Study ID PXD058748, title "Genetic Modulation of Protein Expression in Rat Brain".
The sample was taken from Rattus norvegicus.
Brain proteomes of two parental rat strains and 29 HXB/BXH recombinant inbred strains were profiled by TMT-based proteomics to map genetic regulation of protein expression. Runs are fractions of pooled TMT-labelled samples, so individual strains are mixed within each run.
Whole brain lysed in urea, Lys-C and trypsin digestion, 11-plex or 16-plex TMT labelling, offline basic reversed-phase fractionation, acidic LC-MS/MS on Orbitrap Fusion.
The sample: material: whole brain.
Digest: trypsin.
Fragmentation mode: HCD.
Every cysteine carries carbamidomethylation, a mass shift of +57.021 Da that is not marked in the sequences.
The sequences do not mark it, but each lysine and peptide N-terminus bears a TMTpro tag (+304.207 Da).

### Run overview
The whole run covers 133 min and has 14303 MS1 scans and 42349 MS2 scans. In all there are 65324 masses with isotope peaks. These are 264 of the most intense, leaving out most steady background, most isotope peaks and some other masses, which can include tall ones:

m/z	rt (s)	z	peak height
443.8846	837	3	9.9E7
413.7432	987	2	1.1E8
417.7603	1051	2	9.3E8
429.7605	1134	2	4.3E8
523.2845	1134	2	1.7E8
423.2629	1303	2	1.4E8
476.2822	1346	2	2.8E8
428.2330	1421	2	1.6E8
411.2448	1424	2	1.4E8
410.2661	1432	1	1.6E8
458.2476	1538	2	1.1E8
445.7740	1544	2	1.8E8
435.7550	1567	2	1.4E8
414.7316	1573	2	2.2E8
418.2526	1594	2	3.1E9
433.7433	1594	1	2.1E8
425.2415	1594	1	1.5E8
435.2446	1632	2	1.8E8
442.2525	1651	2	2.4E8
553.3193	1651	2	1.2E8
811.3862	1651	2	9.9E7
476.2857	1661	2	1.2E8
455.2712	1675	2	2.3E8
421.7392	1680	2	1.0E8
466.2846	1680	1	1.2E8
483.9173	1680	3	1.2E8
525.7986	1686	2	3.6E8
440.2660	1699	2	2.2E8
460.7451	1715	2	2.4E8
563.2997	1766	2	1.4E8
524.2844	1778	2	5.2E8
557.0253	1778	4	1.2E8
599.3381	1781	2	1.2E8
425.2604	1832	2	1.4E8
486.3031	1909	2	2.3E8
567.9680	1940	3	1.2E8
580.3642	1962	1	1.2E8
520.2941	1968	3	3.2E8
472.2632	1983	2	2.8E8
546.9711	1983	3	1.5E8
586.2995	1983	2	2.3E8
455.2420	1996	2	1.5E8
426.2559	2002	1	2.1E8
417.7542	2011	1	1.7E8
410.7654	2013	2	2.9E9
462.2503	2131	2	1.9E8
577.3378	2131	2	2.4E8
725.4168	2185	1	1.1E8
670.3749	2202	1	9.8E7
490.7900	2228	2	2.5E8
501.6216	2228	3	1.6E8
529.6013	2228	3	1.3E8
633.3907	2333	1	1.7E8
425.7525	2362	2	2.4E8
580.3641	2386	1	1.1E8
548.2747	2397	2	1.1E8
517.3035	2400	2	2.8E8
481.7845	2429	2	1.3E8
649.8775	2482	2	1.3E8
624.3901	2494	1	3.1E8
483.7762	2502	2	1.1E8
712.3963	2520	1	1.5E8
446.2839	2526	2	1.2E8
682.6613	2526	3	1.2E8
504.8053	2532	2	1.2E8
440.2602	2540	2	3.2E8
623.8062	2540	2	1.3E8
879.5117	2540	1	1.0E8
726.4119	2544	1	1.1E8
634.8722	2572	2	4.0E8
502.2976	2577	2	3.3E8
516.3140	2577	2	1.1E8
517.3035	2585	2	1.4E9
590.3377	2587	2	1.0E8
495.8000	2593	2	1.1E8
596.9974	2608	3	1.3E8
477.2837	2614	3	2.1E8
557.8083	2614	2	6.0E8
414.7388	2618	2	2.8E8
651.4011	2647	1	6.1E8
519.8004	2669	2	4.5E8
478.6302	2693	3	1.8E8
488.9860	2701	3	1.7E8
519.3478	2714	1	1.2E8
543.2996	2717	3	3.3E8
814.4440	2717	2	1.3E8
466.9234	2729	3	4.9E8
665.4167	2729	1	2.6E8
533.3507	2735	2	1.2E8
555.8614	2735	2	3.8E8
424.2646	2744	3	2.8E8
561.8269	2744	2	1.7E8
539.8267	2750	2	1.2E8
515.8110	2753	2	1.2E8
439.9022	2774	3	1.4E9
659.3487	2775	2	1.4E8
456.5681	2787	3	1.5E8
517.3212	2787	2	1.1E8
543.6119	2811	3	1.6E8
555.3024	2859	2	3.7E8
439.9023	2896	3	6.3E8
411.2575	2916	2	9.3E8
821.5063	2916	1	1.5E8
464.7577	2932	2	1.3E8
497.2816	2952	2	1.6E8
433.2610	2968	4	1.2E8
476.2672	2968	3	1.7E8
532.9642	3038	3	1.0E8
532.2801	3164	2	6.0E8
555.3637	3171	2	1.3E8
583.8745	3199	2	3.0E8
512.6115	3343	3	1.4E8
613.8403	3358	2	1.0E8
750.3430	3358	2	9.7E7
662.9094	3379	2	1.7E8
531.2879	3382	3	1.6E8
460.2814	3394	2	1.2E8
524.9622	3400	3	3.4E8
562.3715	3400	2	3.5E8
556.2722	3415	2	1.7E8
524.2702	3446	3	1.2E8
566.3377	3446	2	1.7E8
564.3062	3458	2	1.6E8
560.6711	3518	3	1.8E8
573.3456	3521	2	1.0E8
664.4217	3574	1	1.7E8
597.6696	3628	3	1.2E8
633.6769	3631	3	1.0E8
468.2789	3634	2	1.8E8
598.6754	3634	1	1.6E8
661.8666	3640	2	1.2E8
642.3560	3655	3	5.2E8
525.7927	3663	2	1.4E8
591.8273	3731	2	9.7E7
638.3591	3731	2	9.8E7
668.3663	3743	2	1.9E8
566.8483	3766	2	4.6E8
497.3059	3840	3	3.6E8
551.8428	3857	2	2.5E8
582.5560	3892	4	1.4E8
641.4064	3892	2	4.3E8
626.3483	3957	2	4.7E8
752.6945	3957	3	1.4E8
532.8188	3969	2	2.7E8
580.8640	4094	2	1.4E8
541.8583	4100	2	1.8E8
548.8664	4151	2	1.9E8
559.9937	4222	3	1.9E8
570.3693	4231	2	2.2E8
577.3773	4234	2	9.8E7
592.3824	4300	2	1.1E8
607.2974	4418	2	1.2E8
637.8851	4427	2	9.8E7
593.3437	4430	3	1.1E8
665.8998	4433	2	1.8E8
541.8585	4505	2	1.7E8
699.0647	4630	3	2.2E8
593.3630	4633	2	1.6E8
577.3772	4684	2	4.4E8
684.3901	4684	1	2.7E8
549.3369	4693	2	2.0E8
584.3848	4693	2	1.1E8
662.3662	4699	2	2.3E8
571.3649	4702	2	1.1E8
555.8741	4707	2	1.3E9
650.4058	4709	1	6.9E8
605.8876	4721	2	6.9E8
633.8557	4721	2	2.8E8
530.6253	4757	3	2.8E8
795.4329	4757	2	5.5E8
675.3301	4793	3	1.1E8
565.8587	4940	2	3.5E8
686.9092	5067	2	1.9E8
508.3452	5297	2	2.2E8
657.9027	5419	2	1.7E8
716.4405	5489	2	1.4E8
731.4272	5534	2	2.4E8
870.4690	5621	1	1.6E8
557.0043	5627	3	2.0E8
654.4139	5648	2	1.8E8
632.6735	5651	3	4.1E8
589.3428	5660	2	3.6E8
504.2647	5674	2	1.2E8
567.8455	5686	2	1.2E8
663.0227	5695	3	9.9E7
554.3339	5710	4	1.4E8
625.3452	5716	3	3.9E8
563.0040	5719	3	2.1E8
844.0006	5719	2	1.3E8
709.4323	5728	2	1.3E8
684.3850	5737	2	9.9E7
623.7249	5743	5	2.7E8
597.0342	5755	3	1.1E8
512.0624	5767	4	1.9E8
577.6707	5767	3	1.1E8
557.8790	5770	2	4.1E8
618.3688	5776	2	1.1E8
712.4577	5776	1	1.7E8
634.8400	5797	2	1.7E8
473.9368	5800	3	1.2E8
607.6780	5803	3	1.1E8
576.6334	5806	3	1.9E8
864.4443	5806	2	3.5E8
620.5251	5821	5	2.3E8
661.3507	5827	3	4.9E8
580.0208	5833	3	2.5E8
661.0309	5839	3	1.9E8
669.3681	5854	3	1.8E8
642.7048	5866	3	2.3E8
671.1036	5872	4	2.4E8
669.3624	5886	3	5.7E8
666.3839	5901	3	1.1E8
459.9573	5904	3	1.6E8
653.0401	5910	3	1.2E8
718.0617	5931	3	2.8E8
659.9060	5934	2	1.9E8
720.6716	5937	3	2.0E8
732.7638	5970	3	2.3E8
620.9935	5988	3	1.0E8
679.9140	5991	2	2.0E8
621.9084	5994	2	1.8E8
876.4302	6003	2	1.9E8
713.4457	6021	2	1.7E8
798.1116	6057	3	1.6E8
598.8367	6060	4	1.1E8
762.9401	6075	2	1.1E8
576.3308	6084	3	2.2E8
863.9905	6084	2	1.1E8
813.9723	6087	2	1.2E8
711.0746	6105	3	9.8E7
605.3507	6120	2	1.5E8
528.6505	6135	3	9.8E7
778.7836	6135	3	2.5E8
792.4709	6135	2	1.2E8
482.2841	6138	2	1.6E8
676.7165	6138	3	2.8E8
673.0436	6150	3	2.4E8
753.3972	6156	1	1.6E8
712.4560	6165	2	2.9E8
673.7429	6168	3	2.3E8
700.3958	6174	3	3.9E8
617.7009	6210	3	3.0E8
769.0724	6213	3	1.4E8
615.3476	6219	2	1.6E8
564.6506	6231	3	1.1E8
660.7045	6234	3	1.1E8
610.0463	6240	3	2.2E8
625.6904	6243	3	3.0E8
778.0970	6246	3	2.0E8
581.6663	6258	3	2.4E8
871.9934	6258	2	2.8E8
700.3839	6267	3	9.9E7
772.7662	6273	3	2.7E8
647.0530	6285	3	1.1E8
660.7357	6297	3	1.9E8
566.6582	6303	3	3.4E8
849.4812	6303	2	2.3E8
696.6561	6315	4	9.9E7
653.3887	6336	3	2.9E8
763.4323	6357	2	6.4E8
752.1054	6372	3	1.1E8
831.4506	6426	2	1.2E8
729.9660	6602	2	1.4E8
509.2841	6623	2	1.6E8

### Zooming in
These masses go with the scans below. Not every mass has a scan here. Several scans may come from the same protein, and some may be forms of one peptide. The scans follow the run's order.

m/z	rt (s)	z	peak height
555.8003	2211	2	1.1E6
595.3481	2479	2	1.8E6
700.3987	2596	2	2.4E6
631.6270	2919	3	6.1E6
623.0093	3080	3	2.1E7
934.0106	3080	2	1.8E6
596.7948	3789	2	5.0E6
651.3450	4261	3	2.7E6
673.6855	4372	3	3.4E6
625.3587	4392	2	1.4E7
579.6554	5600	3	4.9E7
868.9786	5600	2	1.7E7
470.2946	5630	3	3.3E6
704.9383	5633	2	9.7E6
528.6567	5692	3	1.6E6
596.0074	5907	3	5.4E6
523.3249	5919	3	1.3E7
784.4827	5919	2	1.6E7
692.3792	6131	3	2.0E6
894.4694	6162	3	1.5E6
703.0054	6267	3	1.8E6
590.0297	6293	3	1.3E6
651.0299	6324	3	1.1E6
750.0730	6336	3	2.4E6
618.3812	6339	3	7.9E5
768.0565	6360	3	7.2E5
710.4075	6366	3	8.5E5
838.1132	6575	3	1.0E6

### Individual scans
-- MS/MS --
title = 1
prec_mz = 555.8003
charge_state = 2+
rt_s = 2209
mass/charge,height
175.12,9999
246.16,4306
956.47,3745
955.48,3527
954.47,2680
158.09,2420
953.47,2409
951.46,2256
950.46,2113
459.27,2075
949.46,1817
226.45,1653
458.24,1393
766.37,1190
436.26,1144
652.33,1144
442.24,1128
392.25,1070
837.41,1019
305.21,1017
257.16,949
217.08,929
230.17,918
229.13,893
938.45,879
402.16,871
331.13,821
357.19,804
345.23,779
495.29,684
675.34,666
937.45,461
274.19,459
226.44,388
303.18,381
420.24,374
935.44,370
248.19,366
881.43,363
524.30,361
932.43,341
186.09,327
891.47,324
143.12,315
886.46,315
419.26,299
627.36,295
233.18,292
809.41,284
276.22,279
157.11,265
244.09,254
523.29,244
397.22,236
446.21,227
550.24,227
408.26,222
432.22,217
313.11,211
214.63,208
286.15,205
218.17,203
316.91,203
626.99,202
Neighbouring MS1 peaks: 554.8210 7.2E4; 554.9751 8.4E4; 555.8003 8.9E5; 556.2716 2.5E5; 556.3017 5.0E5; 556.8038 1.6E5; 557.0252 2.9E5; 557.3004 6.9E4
Best match: MSENAVR (0.98)
Protein: Mitochondrial fission factor (Mff, A0A0G2K8F3)
Assignments:
175.12 y1+
158.09 y1-NH3+
459.27 y4+
766.37 b4+
436.26 b1+
652.33 b3+
442.24 y4-NH3+
837.41 b5+
305.21 intact tag
257.16 y2-NH3+
402.16 internal SENA
331.13 internal SEN
345.23 y3+
495.29 a2+
675.34 y6+
274.19 y2+
809.41 a5+
157.11 y1-H2O+
523.29 b2+
408.26 a1+
313.11 internal SEN-H2O

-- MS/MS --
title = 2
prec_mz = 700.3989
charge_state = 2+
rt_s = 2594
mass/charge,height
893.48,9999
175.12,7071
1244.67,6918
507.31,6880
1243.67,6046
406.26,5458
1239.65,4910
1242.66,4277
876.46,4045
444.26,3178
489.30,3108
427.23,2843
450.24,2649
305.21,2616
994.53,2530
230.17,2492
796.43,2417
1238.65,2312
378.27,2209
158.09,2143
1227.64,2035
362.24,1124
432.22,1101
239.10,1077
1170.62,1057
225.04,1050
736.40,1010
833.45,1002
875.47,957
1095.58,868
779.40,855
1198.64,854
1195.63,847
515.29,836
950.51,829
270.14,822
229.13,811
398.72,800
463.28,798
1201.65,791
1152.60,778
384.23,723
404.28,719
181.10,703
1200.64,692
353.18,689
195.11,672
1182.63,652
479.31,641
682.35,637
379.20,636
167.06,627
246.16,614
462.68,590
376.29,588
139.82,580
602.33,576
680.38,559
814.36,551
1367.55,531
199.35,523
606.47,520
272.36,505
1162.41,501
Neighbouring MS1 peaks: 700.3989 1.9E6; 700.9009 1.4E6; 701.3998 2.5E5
Best match: TTPPPSAPTAR (0.99)
Protein: Rho GTPase-activating protein 21 (Arhgap21, A0A8I6GDA1)
Assignments:
893.48 y9+
175.12 y1+
507.31 b2+
406.26 b1+
876.46 y9-NH3+
444.26 y4+
489.30 b2-H2O+
427.23 y4-NH3+
450.24 internal PPPSA
305.21 intact tag
994.53 y10+
796.43 y8+
378.27 a1+
158.09 y1-NH3+
875.47 y9-H2O+
779.40 y8-NH3+
515.29 y5+
270.14 internal APT
229.13 y2-NH3+
398.72 y8++
353.18 internal PPSA
195.11 internal PP
479.31 a2+
682.35 y7-NH3+
379.20 internal PPPS
246.16 y2+
602.33 y6+

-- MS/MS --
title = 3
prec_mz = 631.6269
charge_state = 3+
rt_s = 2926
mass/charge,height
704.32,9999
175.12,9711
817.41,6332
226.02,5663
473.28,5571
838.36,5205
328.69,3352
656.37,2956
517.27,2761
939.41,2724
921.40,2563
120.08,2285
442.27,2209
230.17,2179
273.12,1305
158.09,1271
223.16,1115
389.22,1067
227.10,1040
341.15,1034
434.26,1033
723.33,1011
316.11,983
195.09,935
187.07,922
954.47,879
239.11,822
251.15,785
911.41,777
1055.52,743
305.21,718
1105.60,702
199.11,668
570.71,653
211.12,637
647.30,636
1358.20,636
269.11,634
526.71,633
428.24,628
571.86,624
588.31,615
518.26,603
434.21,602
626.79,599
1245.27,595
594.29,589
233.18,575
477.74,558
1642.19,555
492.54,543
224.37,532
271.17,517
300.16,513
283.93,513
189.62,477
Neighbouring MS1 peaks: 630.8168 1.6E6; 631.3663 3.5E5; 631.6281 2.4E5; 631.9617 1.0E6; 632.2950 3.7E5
Best match: ECEDTHLGEEVDR (0.99)
Protein: Nardilysin (Nrdc, P47245)
Assignments:
704.32 y6+
175.12 y1+
817.41 y7+
838.36 b4+
939.41 b5+
921.40 b5-H2O+
273.12 y2-NH3+
158.09 y1-NH3+
223.16 internal HL-CO
389.22 y3+
434.26 b1+
723.33 b3+
316.11 internal GEE
187.07 internal GE
954.47 y8+
239.11 internal TH
251.15 internal HL
911.41 a5+
305.21 intact tag
211.12 internal TH-CO
647.30 y5+
518.26 y4+
594.29 b2+
477.74 y8++
300.16 internal LGE

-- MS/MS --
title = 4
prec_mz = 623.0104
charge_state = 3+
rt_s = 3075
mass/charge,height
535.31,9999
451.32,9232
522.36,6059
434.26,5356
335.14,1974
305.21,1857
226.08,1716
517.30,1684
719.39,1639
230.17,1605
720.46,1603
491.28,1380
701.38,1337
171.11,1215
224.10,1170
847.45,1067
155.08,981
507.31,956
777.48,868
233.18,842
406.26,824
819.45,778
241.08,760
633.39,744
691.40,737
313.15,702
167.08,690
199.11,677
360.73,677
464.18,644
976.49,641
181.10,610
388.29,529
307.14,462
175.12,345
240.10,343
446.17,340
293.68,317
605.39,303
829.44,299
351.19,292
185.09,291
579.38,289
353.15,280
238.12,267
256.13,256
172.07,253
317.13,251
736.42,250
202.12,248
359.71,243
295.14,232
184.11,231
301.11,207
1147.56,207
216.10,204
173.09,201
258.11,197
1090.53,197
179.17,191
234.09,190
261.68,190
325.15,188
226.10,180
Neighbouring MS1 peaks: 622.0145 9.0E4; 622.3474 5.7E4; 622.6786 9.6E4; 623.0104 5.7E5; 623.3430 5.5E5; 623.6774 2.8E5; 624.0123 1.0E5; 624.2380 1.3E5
Best match: ETPSQENGPTAK (0.99)
Protein: Protein phosphatase 1G (Ppm1g, F1LNI5)
Assignments:
535.31 b2+
451.32 y1+
522.36 y2+
434.26 b1+
305.21 intact tag
517.30 b2-H2O+
719.39 b4+
720.46 y4+
701.38 b4-H2O+
171.11 internal TP-CO
847.45 b5+
155.08 internal GP
507.31 a2+
777.48 y5+
406.26 a1+
819.45 a5+
691.40 a4+
313.15 internal PSQ
167.08 internal PS-H2O
199.11 internal TP
360.73 y4++
976.49 b6+
181.10 internal TP-H2O
240.10 internal QE-H2O
605.39 y3-H2O+
829.44 b5-H2O+
185.09 internal PS
238.12 internal GPT-H2O
256.13 internal GPT
172.07 internal NG
295.14 internal PSQ-H2O
301.11 internal ENG
1147.56 b8+
216.10 internal SQ
173.09 internal TA
258.11 internal QE
1090.53 b7+
261.68 y2++

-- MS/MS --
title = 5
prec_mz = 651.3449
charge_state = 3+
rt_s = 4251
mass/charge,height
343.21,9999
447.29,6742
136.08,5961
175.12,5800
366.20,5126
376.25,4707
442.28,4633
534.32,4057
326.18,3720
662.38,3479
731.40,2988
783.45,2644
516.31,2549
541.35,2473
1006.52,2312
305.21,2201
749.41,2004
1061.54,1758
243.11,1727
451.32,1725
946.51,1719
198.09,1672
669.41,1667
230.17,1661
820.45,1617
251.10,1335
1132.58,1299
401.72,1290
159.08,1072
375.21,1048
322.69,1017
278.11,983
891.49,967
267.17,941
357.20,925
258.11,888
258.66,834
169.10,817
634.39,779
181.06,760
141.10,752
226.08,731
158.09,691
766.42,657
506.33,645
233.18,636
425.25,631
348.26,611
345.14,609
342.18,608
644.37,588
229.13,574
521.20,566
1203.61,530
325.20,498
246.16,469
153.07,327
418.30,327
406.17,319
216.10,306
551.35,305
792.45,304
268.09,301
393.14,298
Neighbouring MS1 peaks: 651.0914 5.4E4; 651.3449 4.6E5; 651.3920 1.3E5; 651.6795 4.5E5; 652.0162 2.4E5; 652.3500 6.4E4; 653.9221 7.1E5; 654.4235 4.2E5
Best match: AASQSAADYNQVVPAR (0.99)
Protein: Rho GTPase-activating protein 21 (Arhgap21, A0A8I6GDA1)
Assignments:
343.21 y3+
447.29 b2+
136.08 Imm-Y
175.12 y1+
376.25 b1+
442.28 y4+
534.32 b3+
326.18 y3-NH3+
662.38 b4+
731.40 b5-H2O+
783.45 y7+
516.31 b3-H2O+
541.35 y5+
1006.52 b8+
305.21 intact tag
749.41 b5+
1061.54 y9+
243.11 internal NQ
946.51 y8+
198.09 internal SQ-H2O
669.41 y6+
820.45 b6+
1132.58 y10+
159.08 internal AS
278.11 internal YN
891.49 b7+
258.11 internal AAD
169.10 internal PA
634.39 a4+
141.10 internal PA-CO
158.09 y1-NH3+
766.42 y7-NH3+
506.33 a3+
425.25 y4-NH3+
348.26 a1+
345.14 internal SAAD
342.18 internal NQV
644.37 b4-H2O+
229.13 y2-NH3+
521.20 internal DYNQ
1203.61 y11+
325.20 y3-H2O+
246.16 y2+
406.17 internal YNQ
216.10 internal SQ
792.45 a6+
393.14 internal DYN

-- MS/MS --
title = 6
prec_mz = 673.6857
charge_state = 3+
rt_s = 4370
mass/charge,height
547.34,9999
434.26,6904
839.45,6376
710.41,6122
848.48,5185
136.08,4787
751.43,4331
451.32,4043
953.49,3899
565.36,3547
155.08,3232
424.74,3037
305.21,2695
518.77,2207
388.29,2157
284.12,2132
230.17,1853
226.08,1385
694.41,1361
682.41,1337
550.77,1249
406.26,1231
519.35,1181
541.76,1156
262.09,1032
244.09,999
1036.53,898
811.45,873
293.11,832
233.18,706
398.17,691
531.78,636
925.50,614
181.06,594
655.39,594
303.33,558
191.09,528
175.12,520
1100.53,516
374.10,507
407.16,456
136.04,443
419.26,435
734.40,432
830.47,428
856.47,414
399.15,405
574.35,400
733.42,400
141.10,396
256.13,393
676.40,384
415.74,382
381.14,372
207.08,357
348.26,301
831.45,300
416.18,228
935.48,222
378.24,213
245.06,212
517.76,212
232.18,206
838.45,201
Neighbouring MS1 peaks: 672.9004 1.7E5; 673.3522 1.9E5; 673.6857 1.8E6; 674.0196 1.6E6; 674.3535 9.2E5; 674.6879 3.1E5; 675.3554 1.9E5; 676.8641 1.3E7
Best match: EIYENM[Oxidation]APGENK (0.99)
Protein: 26S proteasome non-ATPase regulatory subunit 2 (Psmd2, Q4FZT9)
Assignments:
547.34 b2+
434.26 b1+
839.45 b4+
710.41 b3+
848.48 y5+
136.08 Imm-Y
751.43 y4+
451.32 y1+
953.49 b5+
565.36 y2+
155.08 internal PG
424.74 y5++
305.21 intact tag
284.12 internal PGE
226.08 internal EN-H2O
694.41 y3+
682.41 a3+
406.26 a1+
519.35 a2+
262.09 internal NM[Oxidation]
244.09 internal EN
1036.53 b6-CH4SO+
811.45 a4+
293.11 internal YE
398.17 internal PGEN
925.50 a5+
1100.53 b6+
407.16 internal YEN
734.40 y4-NH3+
830.47 y5-H2O+
733.42 y4-H2O+
676.40 y3-H2O+
415.74 y5-H2O++
831.45 y5-NH3+
935.48 b5-H2O+

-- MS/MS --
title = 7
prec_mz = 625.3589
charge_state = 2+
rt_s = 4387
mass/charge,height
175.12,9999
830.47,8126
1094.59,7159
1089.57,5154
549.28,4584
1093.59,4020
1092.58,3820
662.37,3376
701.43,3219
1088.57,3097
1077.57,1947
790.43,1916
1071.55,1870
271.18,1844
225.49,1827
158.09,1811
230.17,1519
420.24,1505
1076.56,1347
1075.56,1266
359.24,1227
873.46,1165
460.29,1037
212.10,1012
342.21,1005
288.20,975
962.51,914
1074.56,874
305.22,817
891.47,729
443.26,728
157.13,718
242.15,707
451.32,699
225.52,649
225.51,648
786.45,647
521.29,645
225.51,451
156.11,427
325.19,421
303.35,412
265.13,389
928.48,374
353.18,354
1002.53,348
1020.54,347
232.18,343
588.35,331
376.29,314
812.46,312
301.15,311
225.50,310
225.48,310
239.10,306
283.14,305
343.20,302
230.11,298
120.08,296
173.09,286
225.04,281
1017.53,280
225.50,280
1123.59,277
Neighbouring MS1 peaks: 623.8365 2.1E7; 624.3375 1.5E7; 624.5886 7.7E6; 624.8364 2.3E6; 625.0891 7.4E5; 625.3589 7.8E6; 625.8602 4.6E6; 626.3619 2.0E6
Best match: DELQTALR (0.99)
Protein: Myosin phosphatase Rho interacting protein (Mprip, A0A0G2JUR5)
Assignments:
175.12 y1+
830.47 y7+
549.28 b2+
662.37 b3+
701.43 y6+
790.43 b4+
271.18 y2-NH3+
158.09 y1-NH3+
420.24 b1+
359.24 y3+
873.46 b5-H2O+
460.29 y4+
212.10 internal QT-H2O
342.21 y3-NH3+
288.20 y2+
962.51 b6+
305.22 intact tag
891.47 b5+
443.26 y4-NH3+
242.15 internal LQ
521.29 a2+
325.19 internal LQT-H2O
588.35 y5+
812.46 y7-H2O+
301.15 internal QTA
283.14 internal QTA-H2O
343.20 internal LQT
230.11 internal QT
173.09 internal TA

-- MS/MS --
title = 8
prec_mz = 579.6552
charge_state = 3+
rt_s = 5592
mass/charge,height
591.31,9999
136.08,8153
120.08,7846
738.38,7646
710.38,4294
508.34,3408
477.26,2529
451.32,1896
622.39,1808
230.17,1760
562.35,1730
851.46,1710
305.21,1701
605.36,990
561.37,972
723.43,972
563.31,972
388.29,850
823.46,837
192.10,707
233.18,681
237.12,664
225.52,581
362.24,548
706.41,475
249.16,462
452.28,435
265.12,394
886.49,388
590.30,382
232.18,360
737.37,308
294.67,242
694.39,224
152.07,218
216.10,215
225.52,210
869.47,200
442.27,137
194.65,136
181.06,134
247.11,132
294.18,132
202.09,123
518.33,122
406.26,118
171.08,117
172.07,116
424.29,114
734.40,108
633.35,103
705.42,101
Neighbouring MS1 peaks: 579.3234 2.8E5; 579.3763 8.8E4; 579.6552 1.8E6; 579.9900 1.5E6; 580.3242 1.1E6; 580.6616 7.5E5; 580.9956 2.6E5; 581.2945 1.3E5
Best match: GDNFLYTNGK (0.99)
Protein: WD repeat-containing protein 1 (Wdr1, Q5RKI0)
Assignments:
591.31 b3+
136.08 Imm-Y
120.08 Imm-F
738.38 b4+
710.38 a4+
508.34 y2+
477.26 b2+
451.32 y1+
622.39 y3+
851.46 b5+
305.21 intact tag
605.36 y3-NH3+
723.43 y4+
563.31 a3+
823.46 a5+
237.12 internal YT-CO
362.24 b1+
706.41 y4-NH3+
265.12 internal YT
886.49 y5+
216.10 internal TN
869.47 y5-NH3+
247.11 internal YT-H2O
172.07 internal NG
705.42 y4-H2O+

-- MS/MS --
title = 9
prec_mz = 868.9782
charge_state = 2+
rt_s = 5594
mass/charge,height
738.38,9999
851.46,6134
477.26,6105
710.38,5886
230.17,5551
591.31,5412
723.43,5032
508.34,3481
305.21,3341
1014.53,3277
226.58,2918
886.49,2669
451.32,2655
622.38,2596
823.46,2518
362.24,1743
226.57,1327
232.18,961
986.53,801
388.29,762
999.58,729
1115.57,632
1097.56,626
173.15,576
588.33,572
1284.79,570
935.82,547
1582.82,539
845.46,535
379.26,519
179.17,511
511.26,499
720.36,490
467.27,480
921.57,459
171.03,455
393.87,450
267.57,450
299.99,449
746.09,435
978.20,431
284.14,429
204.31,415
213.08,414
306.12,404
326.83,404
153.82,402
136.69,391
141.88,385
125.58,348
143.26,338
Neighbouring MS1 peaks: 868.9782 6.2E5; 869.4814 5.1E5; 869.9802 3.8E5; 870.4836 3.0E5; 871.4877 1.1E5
Same neutral mass as scan 8, at another charge and at about the same time. Recurring here: scan 8's b3+, b4+, b5+, y1+, y2+, y3+, y4+ and y5+.
Best match: GDNFLYTNGK (0.99)
Protein: WD repeat-containing protein 1 (Wdr1, Q5RKI0)
Assignments:
738.38 b4+
851.46 b5+
477.26 b2+
710.38 a4+
591.31 b3+
723.43 y4+
508.34 y2+
305.21 intact tag
1014.53 b6+
886.49 y5+
451.32 y1+
622.38 y3+
823.46 a5+
362.24 b1+
986.53 a6+
999.58 y6+
1115.57 b7+
1097.56 b7-H2O+
720.36 b4-H2O+

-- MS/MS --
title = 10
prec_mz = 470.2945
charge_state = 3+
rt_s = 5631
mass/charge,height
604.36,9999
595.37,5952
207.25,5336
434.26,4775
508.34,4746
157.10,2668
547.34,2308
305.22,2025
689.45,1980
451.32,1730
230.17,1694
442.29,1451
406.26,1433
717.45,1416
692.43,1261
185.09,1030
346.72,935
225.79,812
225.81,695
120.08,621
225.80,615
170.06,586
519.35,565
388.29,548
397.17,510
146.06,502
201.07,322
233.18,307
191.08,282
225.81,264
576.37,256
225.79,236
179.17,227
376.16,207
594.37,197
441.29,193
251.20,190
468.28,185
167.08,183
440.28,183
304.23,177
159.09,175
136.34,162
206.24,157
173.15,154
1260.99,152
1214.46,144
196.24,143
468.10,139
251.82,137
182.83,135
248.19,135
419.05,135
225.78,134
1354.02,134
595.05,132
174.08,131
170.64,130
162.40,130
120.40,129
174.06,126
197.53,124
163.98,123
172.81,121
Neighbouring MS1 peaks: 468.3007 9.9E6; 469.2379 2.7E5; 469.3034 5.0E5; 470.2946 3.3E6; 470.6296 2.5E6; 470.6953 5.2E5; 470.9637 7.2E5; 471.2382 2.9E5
Best match: ELGLPSGK (0.99)
Protein: 1-phosphatidylinositol 4,5-bisphosphate phosphodiesterase beta-4 (Plcb4, Q9QW07)
Assignments:
604.36 b3+
595.37 y3+
434.26 b1+
508.34 y2+
157.10 internal PS-CO
547.34 b2+
305.22 intact tag
689.45 a4+
451.32 y1+
406.26 a1+
717.45 b4+
692.43 y4+
185.09 internal PS
346.72 y4++
519.35 a2+
576.37 a3+
167.08 internal PS-H2O

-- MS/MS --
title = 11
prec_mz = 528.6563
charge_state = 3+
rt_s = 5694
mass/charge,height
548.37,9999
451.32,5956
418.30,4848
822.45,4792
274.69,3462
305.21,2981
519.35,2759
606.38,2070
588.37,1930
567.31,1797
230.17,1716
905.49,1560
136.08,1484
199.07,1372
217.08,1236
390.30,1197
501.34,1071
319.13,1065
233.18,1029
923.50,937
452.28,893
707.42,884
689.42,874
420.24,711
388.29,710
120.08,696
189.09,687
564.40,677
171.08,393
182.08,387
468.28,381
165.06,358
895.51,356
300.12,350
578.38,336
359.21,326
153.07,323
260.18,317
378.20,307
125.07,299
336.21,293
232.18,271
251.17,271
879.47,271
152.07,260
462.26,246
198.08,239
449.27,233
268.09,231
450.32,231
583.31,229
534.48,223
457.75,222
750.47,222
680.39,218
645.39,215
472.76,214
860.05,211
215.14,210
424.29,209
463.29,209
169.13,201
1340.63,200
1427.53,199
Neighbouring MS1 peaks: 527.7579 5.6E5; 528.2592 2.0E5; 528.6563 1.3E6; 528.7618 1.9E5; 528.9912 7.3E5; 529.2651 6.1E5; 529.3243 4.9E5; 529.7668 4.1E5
Best match: LTSTDTLPK (0.99)
Protein: Protein 4.1 (Epb41, A6ISR5)
Assignments:
548.37 y2+
451.32 y1+
418.30 b1+
822.45 b5+
274.69 y2++
305.21 intact tag
519.35 b2+
606.38 b3+
588.37 b3-H2O+
905.49 b6-H2O+
199.07 internal TD-H2O
217.08 internal TD
390.30 a1+
501.34 b2-H2O+
923.50 b6+
707.42 b4+
689.42 b4-H2O+
189.09 internal TS
171.08 internal TS-H2O
895.51 a6+
578.38 a3+
215.14 internal TL

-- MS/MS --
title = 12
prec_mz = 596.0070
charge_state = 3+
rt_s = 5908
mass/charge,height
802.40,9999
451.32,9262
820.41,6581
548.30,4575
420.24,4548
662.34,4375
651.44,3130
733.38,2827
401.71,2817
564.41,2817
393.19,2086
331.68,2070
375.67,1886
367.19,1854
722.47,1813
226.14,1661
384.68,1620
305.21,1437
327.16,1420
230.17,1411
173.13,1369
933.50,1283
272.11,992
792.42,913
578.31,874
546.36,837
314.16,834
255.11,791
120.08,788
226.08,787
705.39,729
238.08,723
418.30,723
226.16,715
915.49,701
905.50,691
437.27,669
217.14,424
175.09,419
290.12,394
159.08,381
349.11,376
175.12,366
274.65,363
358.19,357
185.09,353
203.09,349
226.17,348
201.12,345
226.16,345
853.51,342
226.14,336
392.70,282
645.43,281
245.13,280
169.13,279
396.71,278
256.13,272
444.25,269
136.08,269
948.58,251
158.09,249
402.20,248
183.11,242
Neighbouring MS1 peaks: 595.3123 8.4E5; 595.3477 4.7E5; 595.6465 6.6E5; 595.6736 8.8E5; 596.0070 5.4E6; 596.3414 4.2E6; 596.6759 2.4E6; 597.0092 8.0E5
Best match: DQNASIMASLK (0.99)
Protein: Microtubule-associated protein 6 (Map6, Q63560)
Assignments:
802.40 b5-H2O+
451.32 y1+
820.41 b5+
548.30 b2+
420.24 b1+
662.34 b3+
651.44 y3+
733.38 b4+
564.41 y2+
722.47 y4+
305.21 intact tag
173.13 internal SI-CO
933.50 b6+
272.11 internal MAS-H2O
792.42 a5+
705.39 a4+
915.49 b6-H2O+
905.50 a6+
217.14 internal IM-CO
175.09 internal MA-CO
290.12 internal MAS
159.08 internal AS
203.09 internal MA
201.12 internal SI
226.16 y1++
853.51 y5+
245.13 internal IM
948.58 y6-H2O+
183.11 internal SI-H2O

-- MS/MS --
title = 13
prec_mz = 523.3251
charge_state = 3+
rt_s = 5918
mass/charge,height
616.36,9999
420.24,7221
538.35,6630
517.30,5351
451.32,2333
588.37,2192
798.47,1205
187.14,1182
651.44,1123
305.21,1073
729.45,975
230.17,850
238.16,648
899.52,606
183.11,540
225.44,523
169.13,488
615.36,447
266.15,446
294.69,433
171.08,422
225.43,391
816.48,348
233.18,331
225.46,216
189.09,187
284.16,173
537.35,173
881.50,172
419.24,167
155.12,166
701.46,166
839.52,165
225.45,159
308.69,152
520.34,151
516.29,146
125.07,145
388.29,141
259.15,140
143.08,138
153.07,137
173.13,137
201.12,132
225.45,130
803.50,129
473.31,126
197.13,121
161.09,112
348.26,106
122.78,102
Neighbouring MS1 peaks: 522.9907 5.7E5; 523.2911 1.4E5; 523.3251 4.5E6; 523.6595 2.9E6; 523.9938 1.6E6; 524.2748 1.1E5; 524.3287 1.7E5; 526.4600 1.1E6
Best match: DPVLSTISK (0.99)
Protein: Gamma-aminobutyric acid receptor subunit alpha-2 (Gabra2, P23576)
Assignments:
616.36 b3+
420.24 b1+
538.35 y2+
517.30 b2+
451.32 y1+
588.37 a3+
798.47 b5-H2O+
651.44 y3+
305.21 intact tag
729.45 b4+
899.52 b6-H2O+
183.11 internal LS-H2O
169.13 internal PV-CO
171.08 internal ST-H2O
816.48 b5+
189.09 internal ST
701.46 a4+
839.52 y5+
520.34 y2-H2O+
173.13 internal LS-CO
201.12 internal LS
197.13 internal PV
161.09 internal ST-CO

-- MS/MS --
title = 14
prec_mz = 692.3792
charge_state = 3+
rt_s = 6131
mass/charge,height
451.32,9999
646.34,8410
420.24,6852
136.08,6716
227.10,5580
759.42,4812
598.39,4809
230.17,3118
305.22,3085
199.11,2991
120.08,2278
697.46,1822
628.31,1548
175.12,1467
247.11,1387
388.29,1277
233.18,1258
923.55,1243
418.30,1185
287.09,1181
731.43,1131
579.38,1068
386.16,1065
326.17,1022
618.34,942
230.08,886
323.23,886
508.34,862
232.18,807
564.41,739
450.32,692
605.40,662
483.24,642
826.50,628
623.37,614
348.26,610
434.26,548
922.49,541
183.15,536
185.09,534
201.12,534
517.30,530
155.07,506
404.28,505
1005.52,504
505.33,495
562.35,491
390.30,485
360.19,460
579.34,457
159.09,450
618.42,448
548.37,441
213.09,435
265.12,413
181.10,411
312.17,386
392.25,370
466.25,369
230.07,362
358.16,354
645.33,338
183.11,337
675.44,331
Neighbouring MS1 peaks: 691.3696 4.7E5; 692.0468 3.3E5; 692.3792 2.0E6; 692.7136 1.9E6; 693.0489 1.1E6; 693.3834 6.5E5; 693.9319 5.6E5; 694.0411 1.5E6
Best match: DPEIYTEPEVFK (0.99)
Protein: Prostacyclin synthase (Ptgis, Q62969)
Assignments:
451.32 y1+
646.34 b3+
420.24 b1+
136.08 Imm-Y
227.10 internal PE
759.42 b4+
598.39 y2+
305.22 intact tag
199.11 internal PE-CO
120.08 Imm-F
697.46 y3+
247.11 internal YT-H2O
923.55 y5+
731.43 a4+
326.17 internal PEV
618.34 a3+
826.50 y4+
922.49 b5+
517.30 b2+
1005.52 b6-H2O+
265.12 internal YT
392.25 a1+

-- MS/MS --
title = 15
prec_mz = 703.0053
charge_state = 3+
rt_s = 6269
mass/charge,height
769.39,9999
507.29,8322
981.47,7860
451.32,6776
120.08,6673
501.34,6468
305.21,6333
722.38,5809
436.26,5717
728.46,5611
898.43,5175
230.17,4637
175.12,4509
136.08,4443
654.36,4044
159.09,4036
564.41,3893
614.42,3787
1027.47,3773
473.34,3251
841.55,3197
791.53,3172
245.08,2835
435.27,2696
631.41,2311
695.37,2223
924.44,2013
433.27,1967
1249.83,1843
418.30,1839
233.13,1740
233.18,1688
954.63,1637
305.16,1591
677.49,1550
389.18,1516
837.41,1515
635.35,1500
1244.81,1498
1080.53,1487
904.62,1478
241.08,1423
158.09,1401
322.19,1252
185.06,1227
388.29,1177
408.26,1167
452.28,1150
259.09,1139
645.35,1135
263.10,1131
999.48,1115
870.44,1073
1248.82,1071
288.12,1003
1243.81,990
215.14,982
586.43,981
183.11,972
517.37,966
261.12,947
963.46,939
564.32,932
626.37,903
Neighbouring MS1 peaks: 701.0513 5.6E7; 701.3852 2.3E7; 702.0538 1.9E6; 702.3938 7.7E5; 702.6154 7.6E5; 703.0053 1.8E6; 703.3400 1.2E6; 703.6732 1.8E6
Best match: MAFDEEVGSDSAELFR (0.99)
Protein: SET binding factor 1 (Sbf1, M0RAP5)
Assignments:
769.39 b4+
507.29 b2+
981.47 y9+
120.08 Imm-F
305.21 intact tag
722.38 y6+
436.26 b1+
898.43 b5+
175.12 y1+
654.36 b3+
1027.47 b6+
245.08 internal DE
435.27 y3+
924.44 y8+
305.16 y2-NH3+
837.41 y7+
635.35 y5+
1080.53 y10+
241.08 internal EE-H2O
158.09 y1-NH3+
322.19 y2+
408.26 a1+
259.09 internal EE
263.10 internal FD
999.48 a6+
870.44 a5+
288.12 internal SAE
963.46 y9-H2O+
564.32 y4+
626.37 a3+

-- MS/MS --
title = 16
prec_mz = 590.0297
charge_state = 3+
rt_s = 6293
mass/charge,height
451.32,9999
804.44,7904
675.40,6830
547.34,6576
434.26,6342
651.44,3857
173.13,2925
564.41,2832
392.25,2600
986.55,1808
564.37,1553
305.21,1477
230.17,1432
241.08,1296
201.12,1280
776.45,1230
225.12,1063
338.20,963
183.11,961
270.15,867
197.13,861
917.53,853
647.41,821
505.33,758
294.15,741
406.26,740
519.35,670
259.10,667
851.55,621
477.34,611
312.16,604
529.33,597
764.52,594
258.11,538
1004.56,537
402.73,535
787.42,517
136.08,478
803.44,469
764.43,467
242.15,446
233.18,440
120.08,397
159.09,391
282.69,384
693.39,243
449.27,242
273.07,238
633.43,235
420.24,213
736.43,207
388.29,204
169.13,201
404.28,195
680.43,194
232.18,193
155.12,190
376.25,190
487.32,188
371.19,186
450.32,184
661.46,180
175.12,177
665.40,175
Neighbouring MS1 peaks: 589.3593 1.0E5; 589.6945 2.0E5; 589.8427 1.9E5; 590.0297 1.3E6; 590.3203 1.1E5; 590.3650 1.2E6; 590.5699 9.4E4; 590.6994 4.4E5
Best match: ELQELSLSIK (0.99)
Protein: E3 UFM1-protein ligase 1 (Ufl1, B2GV24)
Assignments:
451.32 y1+
804.44 b4+
675.40 b3+
547.34 b2+
434.26 b1+
651.44 y3+
173.13 internal LS-CO
564.41 y2+
986.55 b6-H2O+
305.21 intact tag
201.12 internal LS
776.45 a4+
183.11 internal LS-H2O
917.53 b5+
647.41 a3+
406.26 a1+
519.35 a2+
851.55 y5+
529.33 b2-H2O+
764.52 y4+
258.11 internal QE
1004.56 b6+
787.42 b4-NH3+
242.15 internal LQ
633.43 y3-H2O+
371.19 internal LQE

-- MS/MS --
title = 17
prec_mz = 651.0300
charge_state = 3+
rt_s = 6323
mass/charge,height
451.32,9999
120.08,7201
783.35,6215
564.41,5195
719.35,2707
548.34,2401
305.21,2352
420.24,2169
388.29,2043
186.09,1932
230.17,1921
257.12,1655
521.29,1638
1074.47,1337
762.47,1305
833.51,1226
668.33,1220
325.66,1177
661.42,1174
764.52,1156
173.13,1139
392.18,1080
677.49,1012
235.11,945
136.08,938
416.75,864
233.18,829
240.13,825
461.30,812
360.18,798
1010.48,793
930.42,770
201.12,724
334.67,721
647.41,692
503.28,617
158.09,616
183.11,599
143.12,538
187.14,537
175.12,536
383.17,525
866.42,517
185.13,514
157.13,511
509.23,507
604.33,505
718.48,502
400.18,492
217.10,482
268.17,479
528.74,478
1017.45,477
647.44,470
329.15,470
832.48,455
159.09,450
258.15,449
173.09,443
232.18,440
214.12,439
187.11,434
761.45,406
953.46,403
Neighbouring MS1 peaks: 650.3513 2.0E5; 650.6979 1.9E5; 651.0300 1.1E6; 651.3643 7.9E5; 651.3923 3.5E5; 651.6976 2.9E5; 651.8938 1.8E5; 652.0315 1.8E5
Best match: DTM[Oxidation]DFSGLSLIK (0.99)
Protein: Huntingtin-interacting protein 1-related protein (Hip1r, Q99PW9)
Assignments:
451.32 y1+
120.08 Imm-F
783.35 b4+
564.41 y2+
719.35 b4-CH4SO+
305.21 intact tag
420.24 b1+
521.29 b2+
1074.47 b7+
668.33 b3+
764.52 y4+
173.13 internal LS-CO
677.49 y3+
235.11 internal FS
240.13 internal SGL-H2O
1010.48 b7-CH4SO+
930.42 b5+
201.12 internal LS
503.28 b2-H2O+
183.11 internal LS-H2O
866.42 b5-CH4SO+
604.33 b3-CH4SO+
217.10 internal FS-H2O
1017.45 b6+
258.15 internal SGL
953.46 b6-CH4SO+

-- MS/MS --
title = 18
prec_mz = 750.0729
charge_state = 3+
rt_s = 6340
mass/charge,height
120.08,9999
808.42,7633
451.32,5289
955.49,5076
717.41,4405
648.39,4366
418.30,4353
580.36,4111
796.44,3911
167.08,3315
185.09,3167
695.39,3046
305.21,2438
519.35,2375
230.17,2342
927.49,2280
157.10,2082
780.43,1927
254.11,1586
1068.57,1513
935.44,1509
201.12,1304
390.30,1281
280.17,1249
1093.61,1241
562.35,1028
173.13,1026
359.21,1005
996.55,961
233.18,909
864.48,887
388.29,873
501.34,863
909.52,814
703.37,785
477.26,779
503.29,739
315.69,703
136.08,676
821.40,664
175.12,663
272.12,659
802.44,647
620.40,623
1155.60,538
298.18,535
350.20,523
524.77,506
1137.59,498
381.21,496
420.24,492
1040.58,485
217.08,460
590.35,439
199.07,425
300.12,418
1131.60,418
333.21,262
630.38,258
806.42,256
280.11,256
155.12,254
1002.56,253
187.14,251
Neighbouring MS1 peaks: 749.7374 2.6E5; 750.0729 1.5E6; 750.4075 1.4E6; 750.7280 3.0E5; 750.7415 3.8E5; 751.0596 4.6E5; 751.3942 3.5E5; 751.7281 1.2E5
Best match: LTECFLSPSLTDEK (0.99)
Protein: cAMP and cAMP-inhibited cGMP 3',5'-cyclic phosphodiesterase 10A (Pde10a, Q9QYJ6)
Assignments:
120.08 Imm-F
808.42 b4+
451.32 y1+
955.49 b5+
648.39 b3+
418.30 b1+
580.36 y2+
796.44 y4+
167.08 internal SP-H2O
185.09 internal SP
695.39 y3+
305.21 intact tag
519.35 b2+
927.49 a5+
157.10 internal SP-CO
780.43 a4+
254.11 internal SPS-H2O
1068.57 b6+
201.12 internal LS
390.30 a1+
280.17 internal LSP-H2O
1093.61 y7+
562.35 y2-H2O+
173.13 internal LS-CO
996.55 y6+
501.34 b2-H2O+
909.52 y5+
272.12 internal SPS
620.40 a3+
1155.60 b7+
298.18 internal LSP
1137.59 b7-H2O+
1040.58 a6+
217.08 internal TD
199.07 internal TD-H2O
630.38 b3-H2O+
Apparently also in the isolation window: DTNGENIAESLVAEGLASR [z=3] - y1+ 175.12, y5+ 503.29, y7+ 703.37, y8+ 802.44, b5+ 821.40, b6+ 935.44, y10+ 1002.56, y11+ 1131.60

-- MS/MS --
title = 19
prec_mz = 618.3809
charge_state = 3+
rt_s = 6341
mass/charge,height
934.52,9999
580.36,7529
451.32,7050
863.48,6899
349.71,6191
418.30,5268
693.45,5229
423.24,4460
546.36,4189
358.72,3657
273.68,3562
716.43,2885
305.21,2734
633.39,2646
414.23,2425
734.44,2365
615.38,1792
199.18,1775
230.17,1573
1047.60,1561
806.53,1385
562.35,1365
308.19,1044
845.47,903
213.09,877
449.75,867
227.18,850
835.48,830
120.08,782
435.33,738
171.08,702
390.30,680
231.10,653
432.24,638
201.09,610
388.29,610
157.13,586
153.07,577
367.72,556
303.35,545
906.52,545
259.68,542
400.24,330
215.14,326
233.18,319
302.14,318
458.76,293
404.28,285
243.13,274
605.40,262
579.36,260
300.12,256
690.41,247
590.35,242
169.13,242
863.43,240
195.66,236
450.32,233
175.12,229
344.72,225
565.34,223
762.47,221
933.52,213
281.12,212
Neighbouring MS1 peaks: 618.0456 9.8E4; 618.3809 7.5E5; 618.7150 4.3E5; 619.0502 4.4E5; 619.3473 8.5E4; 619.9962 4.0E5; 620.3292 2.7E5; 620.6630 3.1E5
Best match: LQSTEALLLEK (0.99)
Protein: Myosin phosphatase Rho interacting protein (Mprip, A0A0G2JUR5)
Assignments:
934.52 b6+
580.36 y2+
451.32 y1+
863.48 b5+
418.30 b1+
693.45 y3+
546.36 b2+
716.43 b4-H2O+
305.21 intact tag
633.39 b3+
734.44 b4+
615.38 b3-H2O+
199.18 internal LL-CO
1047.60 b7+
806.53 y4+
562.35 y2-H2O+
845.47 b5-H2O+
213.09 internal TE-H2O
227.18 internal LL
835.48 a5+
390.30 a1+
231.10 internal TE
201.09 internal EA
906.52 a6+
215.14 internal LE-CO
302.14 internal TEA
243.13 internal LE
605.40 a3+

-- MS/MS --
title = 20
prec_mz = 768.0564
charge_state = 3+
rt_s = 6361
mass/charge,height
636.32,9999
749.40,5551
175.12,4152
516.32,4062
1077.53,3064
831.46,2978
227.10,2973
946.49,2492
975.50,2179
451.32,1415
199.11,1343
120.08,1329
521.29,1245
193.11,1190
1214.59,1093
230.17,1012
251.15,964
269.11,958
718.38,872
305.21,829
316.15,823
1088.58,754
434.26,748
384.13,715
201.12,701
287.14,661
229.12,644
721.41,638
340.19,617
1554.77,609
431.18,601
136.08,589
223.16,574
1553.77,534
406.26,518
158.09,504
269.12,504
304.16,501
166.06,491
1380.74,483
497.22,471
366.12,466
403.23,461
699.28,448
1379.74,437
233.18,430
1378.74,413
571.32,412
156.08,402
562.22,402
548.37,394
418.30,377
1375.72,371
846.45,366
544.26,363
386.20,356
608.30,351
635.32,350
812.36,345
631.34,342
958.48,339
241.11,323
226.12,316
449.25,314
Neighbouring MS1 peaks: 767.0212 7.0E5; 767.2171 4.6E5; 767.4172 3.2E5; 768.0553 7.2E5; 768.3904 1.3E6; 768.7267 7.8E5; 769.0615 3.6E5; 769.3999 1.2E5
Best match: TDDIPELHMDLSDIVER (0.99)
Protein: ubiquitinyl hydrolase 1 (Usp32, A0ABK0LXJ2)
Assignments:
636.32 b3+
749.40 b4+
175.12 y1+
516.32 y4+
1077.53 y9+
831.46 y7+
227.10 internal PE
946.49 y8+
975.50 b6+
199.11 internal PE-CO
521.29 b2+
1214.59 y10+
251.15 internal LH
269.11 internal HM
718.38 y6+
305.21 intact tag
316.15 internal DLS
1088.58 b7+
384.13 internal HMD
201.12 internal LS
287.14 y2-NH3+
229.12 internal DI
721.41 a4+
340.19 internal IPE
1554.77 y13+ isotope
431.18 internal DLSD
223.16 internal LH-CO
1553.77 y13+
406.26 b1+
158.09 y1-NH3+
304.16 y2+
497.22 internal LHMD
403.23 y3+
846.45 b5+
386.20 y3-NH3+
631.34 y5+
241.11 internal HM-CO

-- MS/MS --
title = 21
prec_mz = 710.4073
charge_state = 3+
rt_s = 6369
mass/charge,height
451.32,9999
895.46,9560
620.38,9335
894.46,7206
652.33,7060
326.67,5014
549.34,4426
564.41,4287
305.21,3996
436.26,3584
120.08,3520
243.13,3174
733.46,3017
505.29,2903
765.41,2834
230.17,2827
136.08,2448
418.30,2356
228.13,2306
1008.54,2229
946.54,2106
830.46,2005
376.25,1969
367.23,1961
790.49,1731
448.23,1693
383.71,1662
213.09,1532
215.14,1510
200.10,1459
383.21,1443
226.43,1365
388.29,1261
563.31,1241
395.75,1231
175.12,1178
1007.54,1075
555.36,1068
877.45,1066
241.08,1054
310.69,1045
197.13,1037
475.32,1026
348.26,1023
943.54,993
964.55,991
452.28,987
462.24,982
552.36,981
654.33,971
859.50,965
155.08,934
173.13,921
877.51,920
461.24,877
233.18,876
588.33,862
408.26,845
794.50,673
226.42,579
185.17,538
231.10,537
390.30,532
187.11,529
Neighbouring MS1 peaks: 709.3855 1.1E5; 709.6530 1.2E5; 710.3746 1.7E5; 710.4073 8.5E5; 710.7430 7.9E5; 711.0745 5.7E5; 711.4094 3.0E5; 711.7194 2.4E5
Best match: MIALGSSLEETEIK (0.99)
Protein: Myosin phosphatase Rho interacting protein (Mprip, A0A0G2JUR5)
Assignments:
451.32 y1+
620.38 b3+
549.34 b2+
564.41 y2+
305.21 intact tag
436.26 b1+
733.46 b4+
946.54 b7-H2O+
790.49 b5+
964.55 b7+
859.50 b6-H2O+
877.51 b6+
408.26 a1+
794.50 y4+

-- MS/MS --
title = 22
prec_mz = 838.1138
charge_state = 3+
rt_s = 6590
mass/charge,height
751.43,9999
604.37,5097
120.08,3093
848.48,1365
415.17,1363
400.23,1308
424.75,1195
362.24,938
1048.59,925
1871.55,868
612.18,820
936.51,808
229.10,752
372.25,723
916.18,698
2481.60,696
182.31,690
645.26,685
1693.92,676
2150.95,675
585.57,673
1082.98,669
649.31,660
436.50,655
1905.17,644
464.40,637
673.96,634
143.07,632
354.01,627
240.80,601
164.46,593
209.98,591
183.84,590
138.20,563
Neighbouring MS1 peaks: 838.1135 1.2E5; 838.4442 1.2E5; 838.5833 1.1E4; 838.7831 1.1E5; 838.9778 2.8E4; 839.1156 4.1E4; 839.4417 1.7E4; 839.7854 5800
Best match: GIEFPMADLDALSPIHTPQR (0.90)
Protein: Target of myb1 like 2 membrane trafficking protein (Tom1l2, A0A8I5ZP70)
Assignments:
751.43 b4+
604.37 b3+
120.08 Imm-F
415.17 internal PMAD
400.23 y3+
424.75 y7++
362.24 b1+
1048.59 y9+
229.10 internal PM

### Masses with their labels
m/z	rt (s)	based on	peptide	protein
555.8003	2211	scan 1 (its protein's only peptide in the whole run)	MSENAVR	Mff (rests on one peptide)
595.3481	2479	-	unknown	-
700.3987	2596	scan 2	TTPPPSAPTAR	Arhgap21
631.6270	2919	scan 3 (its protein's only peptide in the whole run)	ECEDTHLGEEVDR	Nrdc (rests on one peptide)
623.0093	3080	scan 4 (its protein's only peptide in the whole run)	ETPSQENGPTAK	Ppm1g (rests on one peptide)
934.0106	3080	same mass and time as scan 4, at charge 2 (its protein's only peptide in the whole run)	ETPSQENGPTAK	Ppm1g (rests on one peptide)
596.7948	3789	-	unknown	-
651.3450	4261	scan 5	AASQSAADYNQVVPAR	Arhgap21
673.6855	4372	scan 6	EIYENM[Oxidation]APGENK	Psmd2
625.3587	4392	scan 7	DELQTALR	Mprip
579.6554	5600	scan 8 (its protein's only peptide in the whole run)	GDNFLYTNGK	Wdr1 (rests on one peptide)
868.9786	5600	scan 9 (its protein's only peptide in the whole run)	GDNFLYTNGK	Wdr1 (rests on one peptide)
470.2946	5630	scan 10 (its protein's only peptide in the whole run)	ELGLPSGK	Plcb4 (rests on one peptide)
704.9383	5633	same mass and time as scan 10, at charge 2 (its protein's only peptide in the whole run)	ELGLPSGK	Plcb4 (rests on one peptide)
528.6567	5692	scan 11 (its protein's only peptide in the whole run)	LTSTDTLPK	Epb41 (rests on one peptide)
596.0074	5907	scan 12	DQNASIMASLK	Map6
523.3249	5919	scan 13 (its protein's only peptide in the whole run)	DPVLSTISK	Gabra2 (rests on one peptide)
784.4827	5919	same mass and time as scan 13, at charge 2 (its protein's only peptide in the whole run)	DPVLSTISK	Gabra2 (rests on one peptide)
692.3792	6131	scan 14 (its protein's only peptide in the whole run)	DPEIYTEPEVFK	Ptgis (rests on one peptide)
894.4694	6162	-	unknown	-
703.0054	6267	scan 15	MAFDEEVGSDSAELFR	Sbf1
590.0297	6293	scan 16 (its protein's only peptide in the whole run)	ELQELSLSIK	Ufl1 (rests on one peptide)
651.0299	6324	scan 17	DTM[Oxidation]DFSGLSLIK	Hip1r
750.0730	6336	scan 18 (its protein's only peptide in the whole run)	LTECFLSPSLTDEK	Pde10a (rests on one peptide)
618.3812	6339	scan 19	LQSTEALLLEK	Mprip
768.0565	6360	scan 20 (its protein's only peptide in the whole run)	TDDIPELHMDLSDIVER	Usp32 (rests on one peptide)
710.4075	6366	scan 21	MIALGSSLEETEIK	Mprip
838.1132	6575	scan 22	GIEFPMADLDALSPIHTPQR	Tom1l2

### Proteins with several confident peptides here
- Scans 2 and 5: 2 peptides of Rho GTPase-activating protein 21 (Arhgap21, A0A8I6GDA1). These scans cover residues 321-331 and 420-435 of its 1981 residues.
- Scans 7, 19 and 21: 3 peptides of Myosin phosphatase Rho interacting protein (Mprip, A0A0G2JUR5). These scans cover residues 963-973, 1199-1212 and 2315-2322 of its 2428 residues.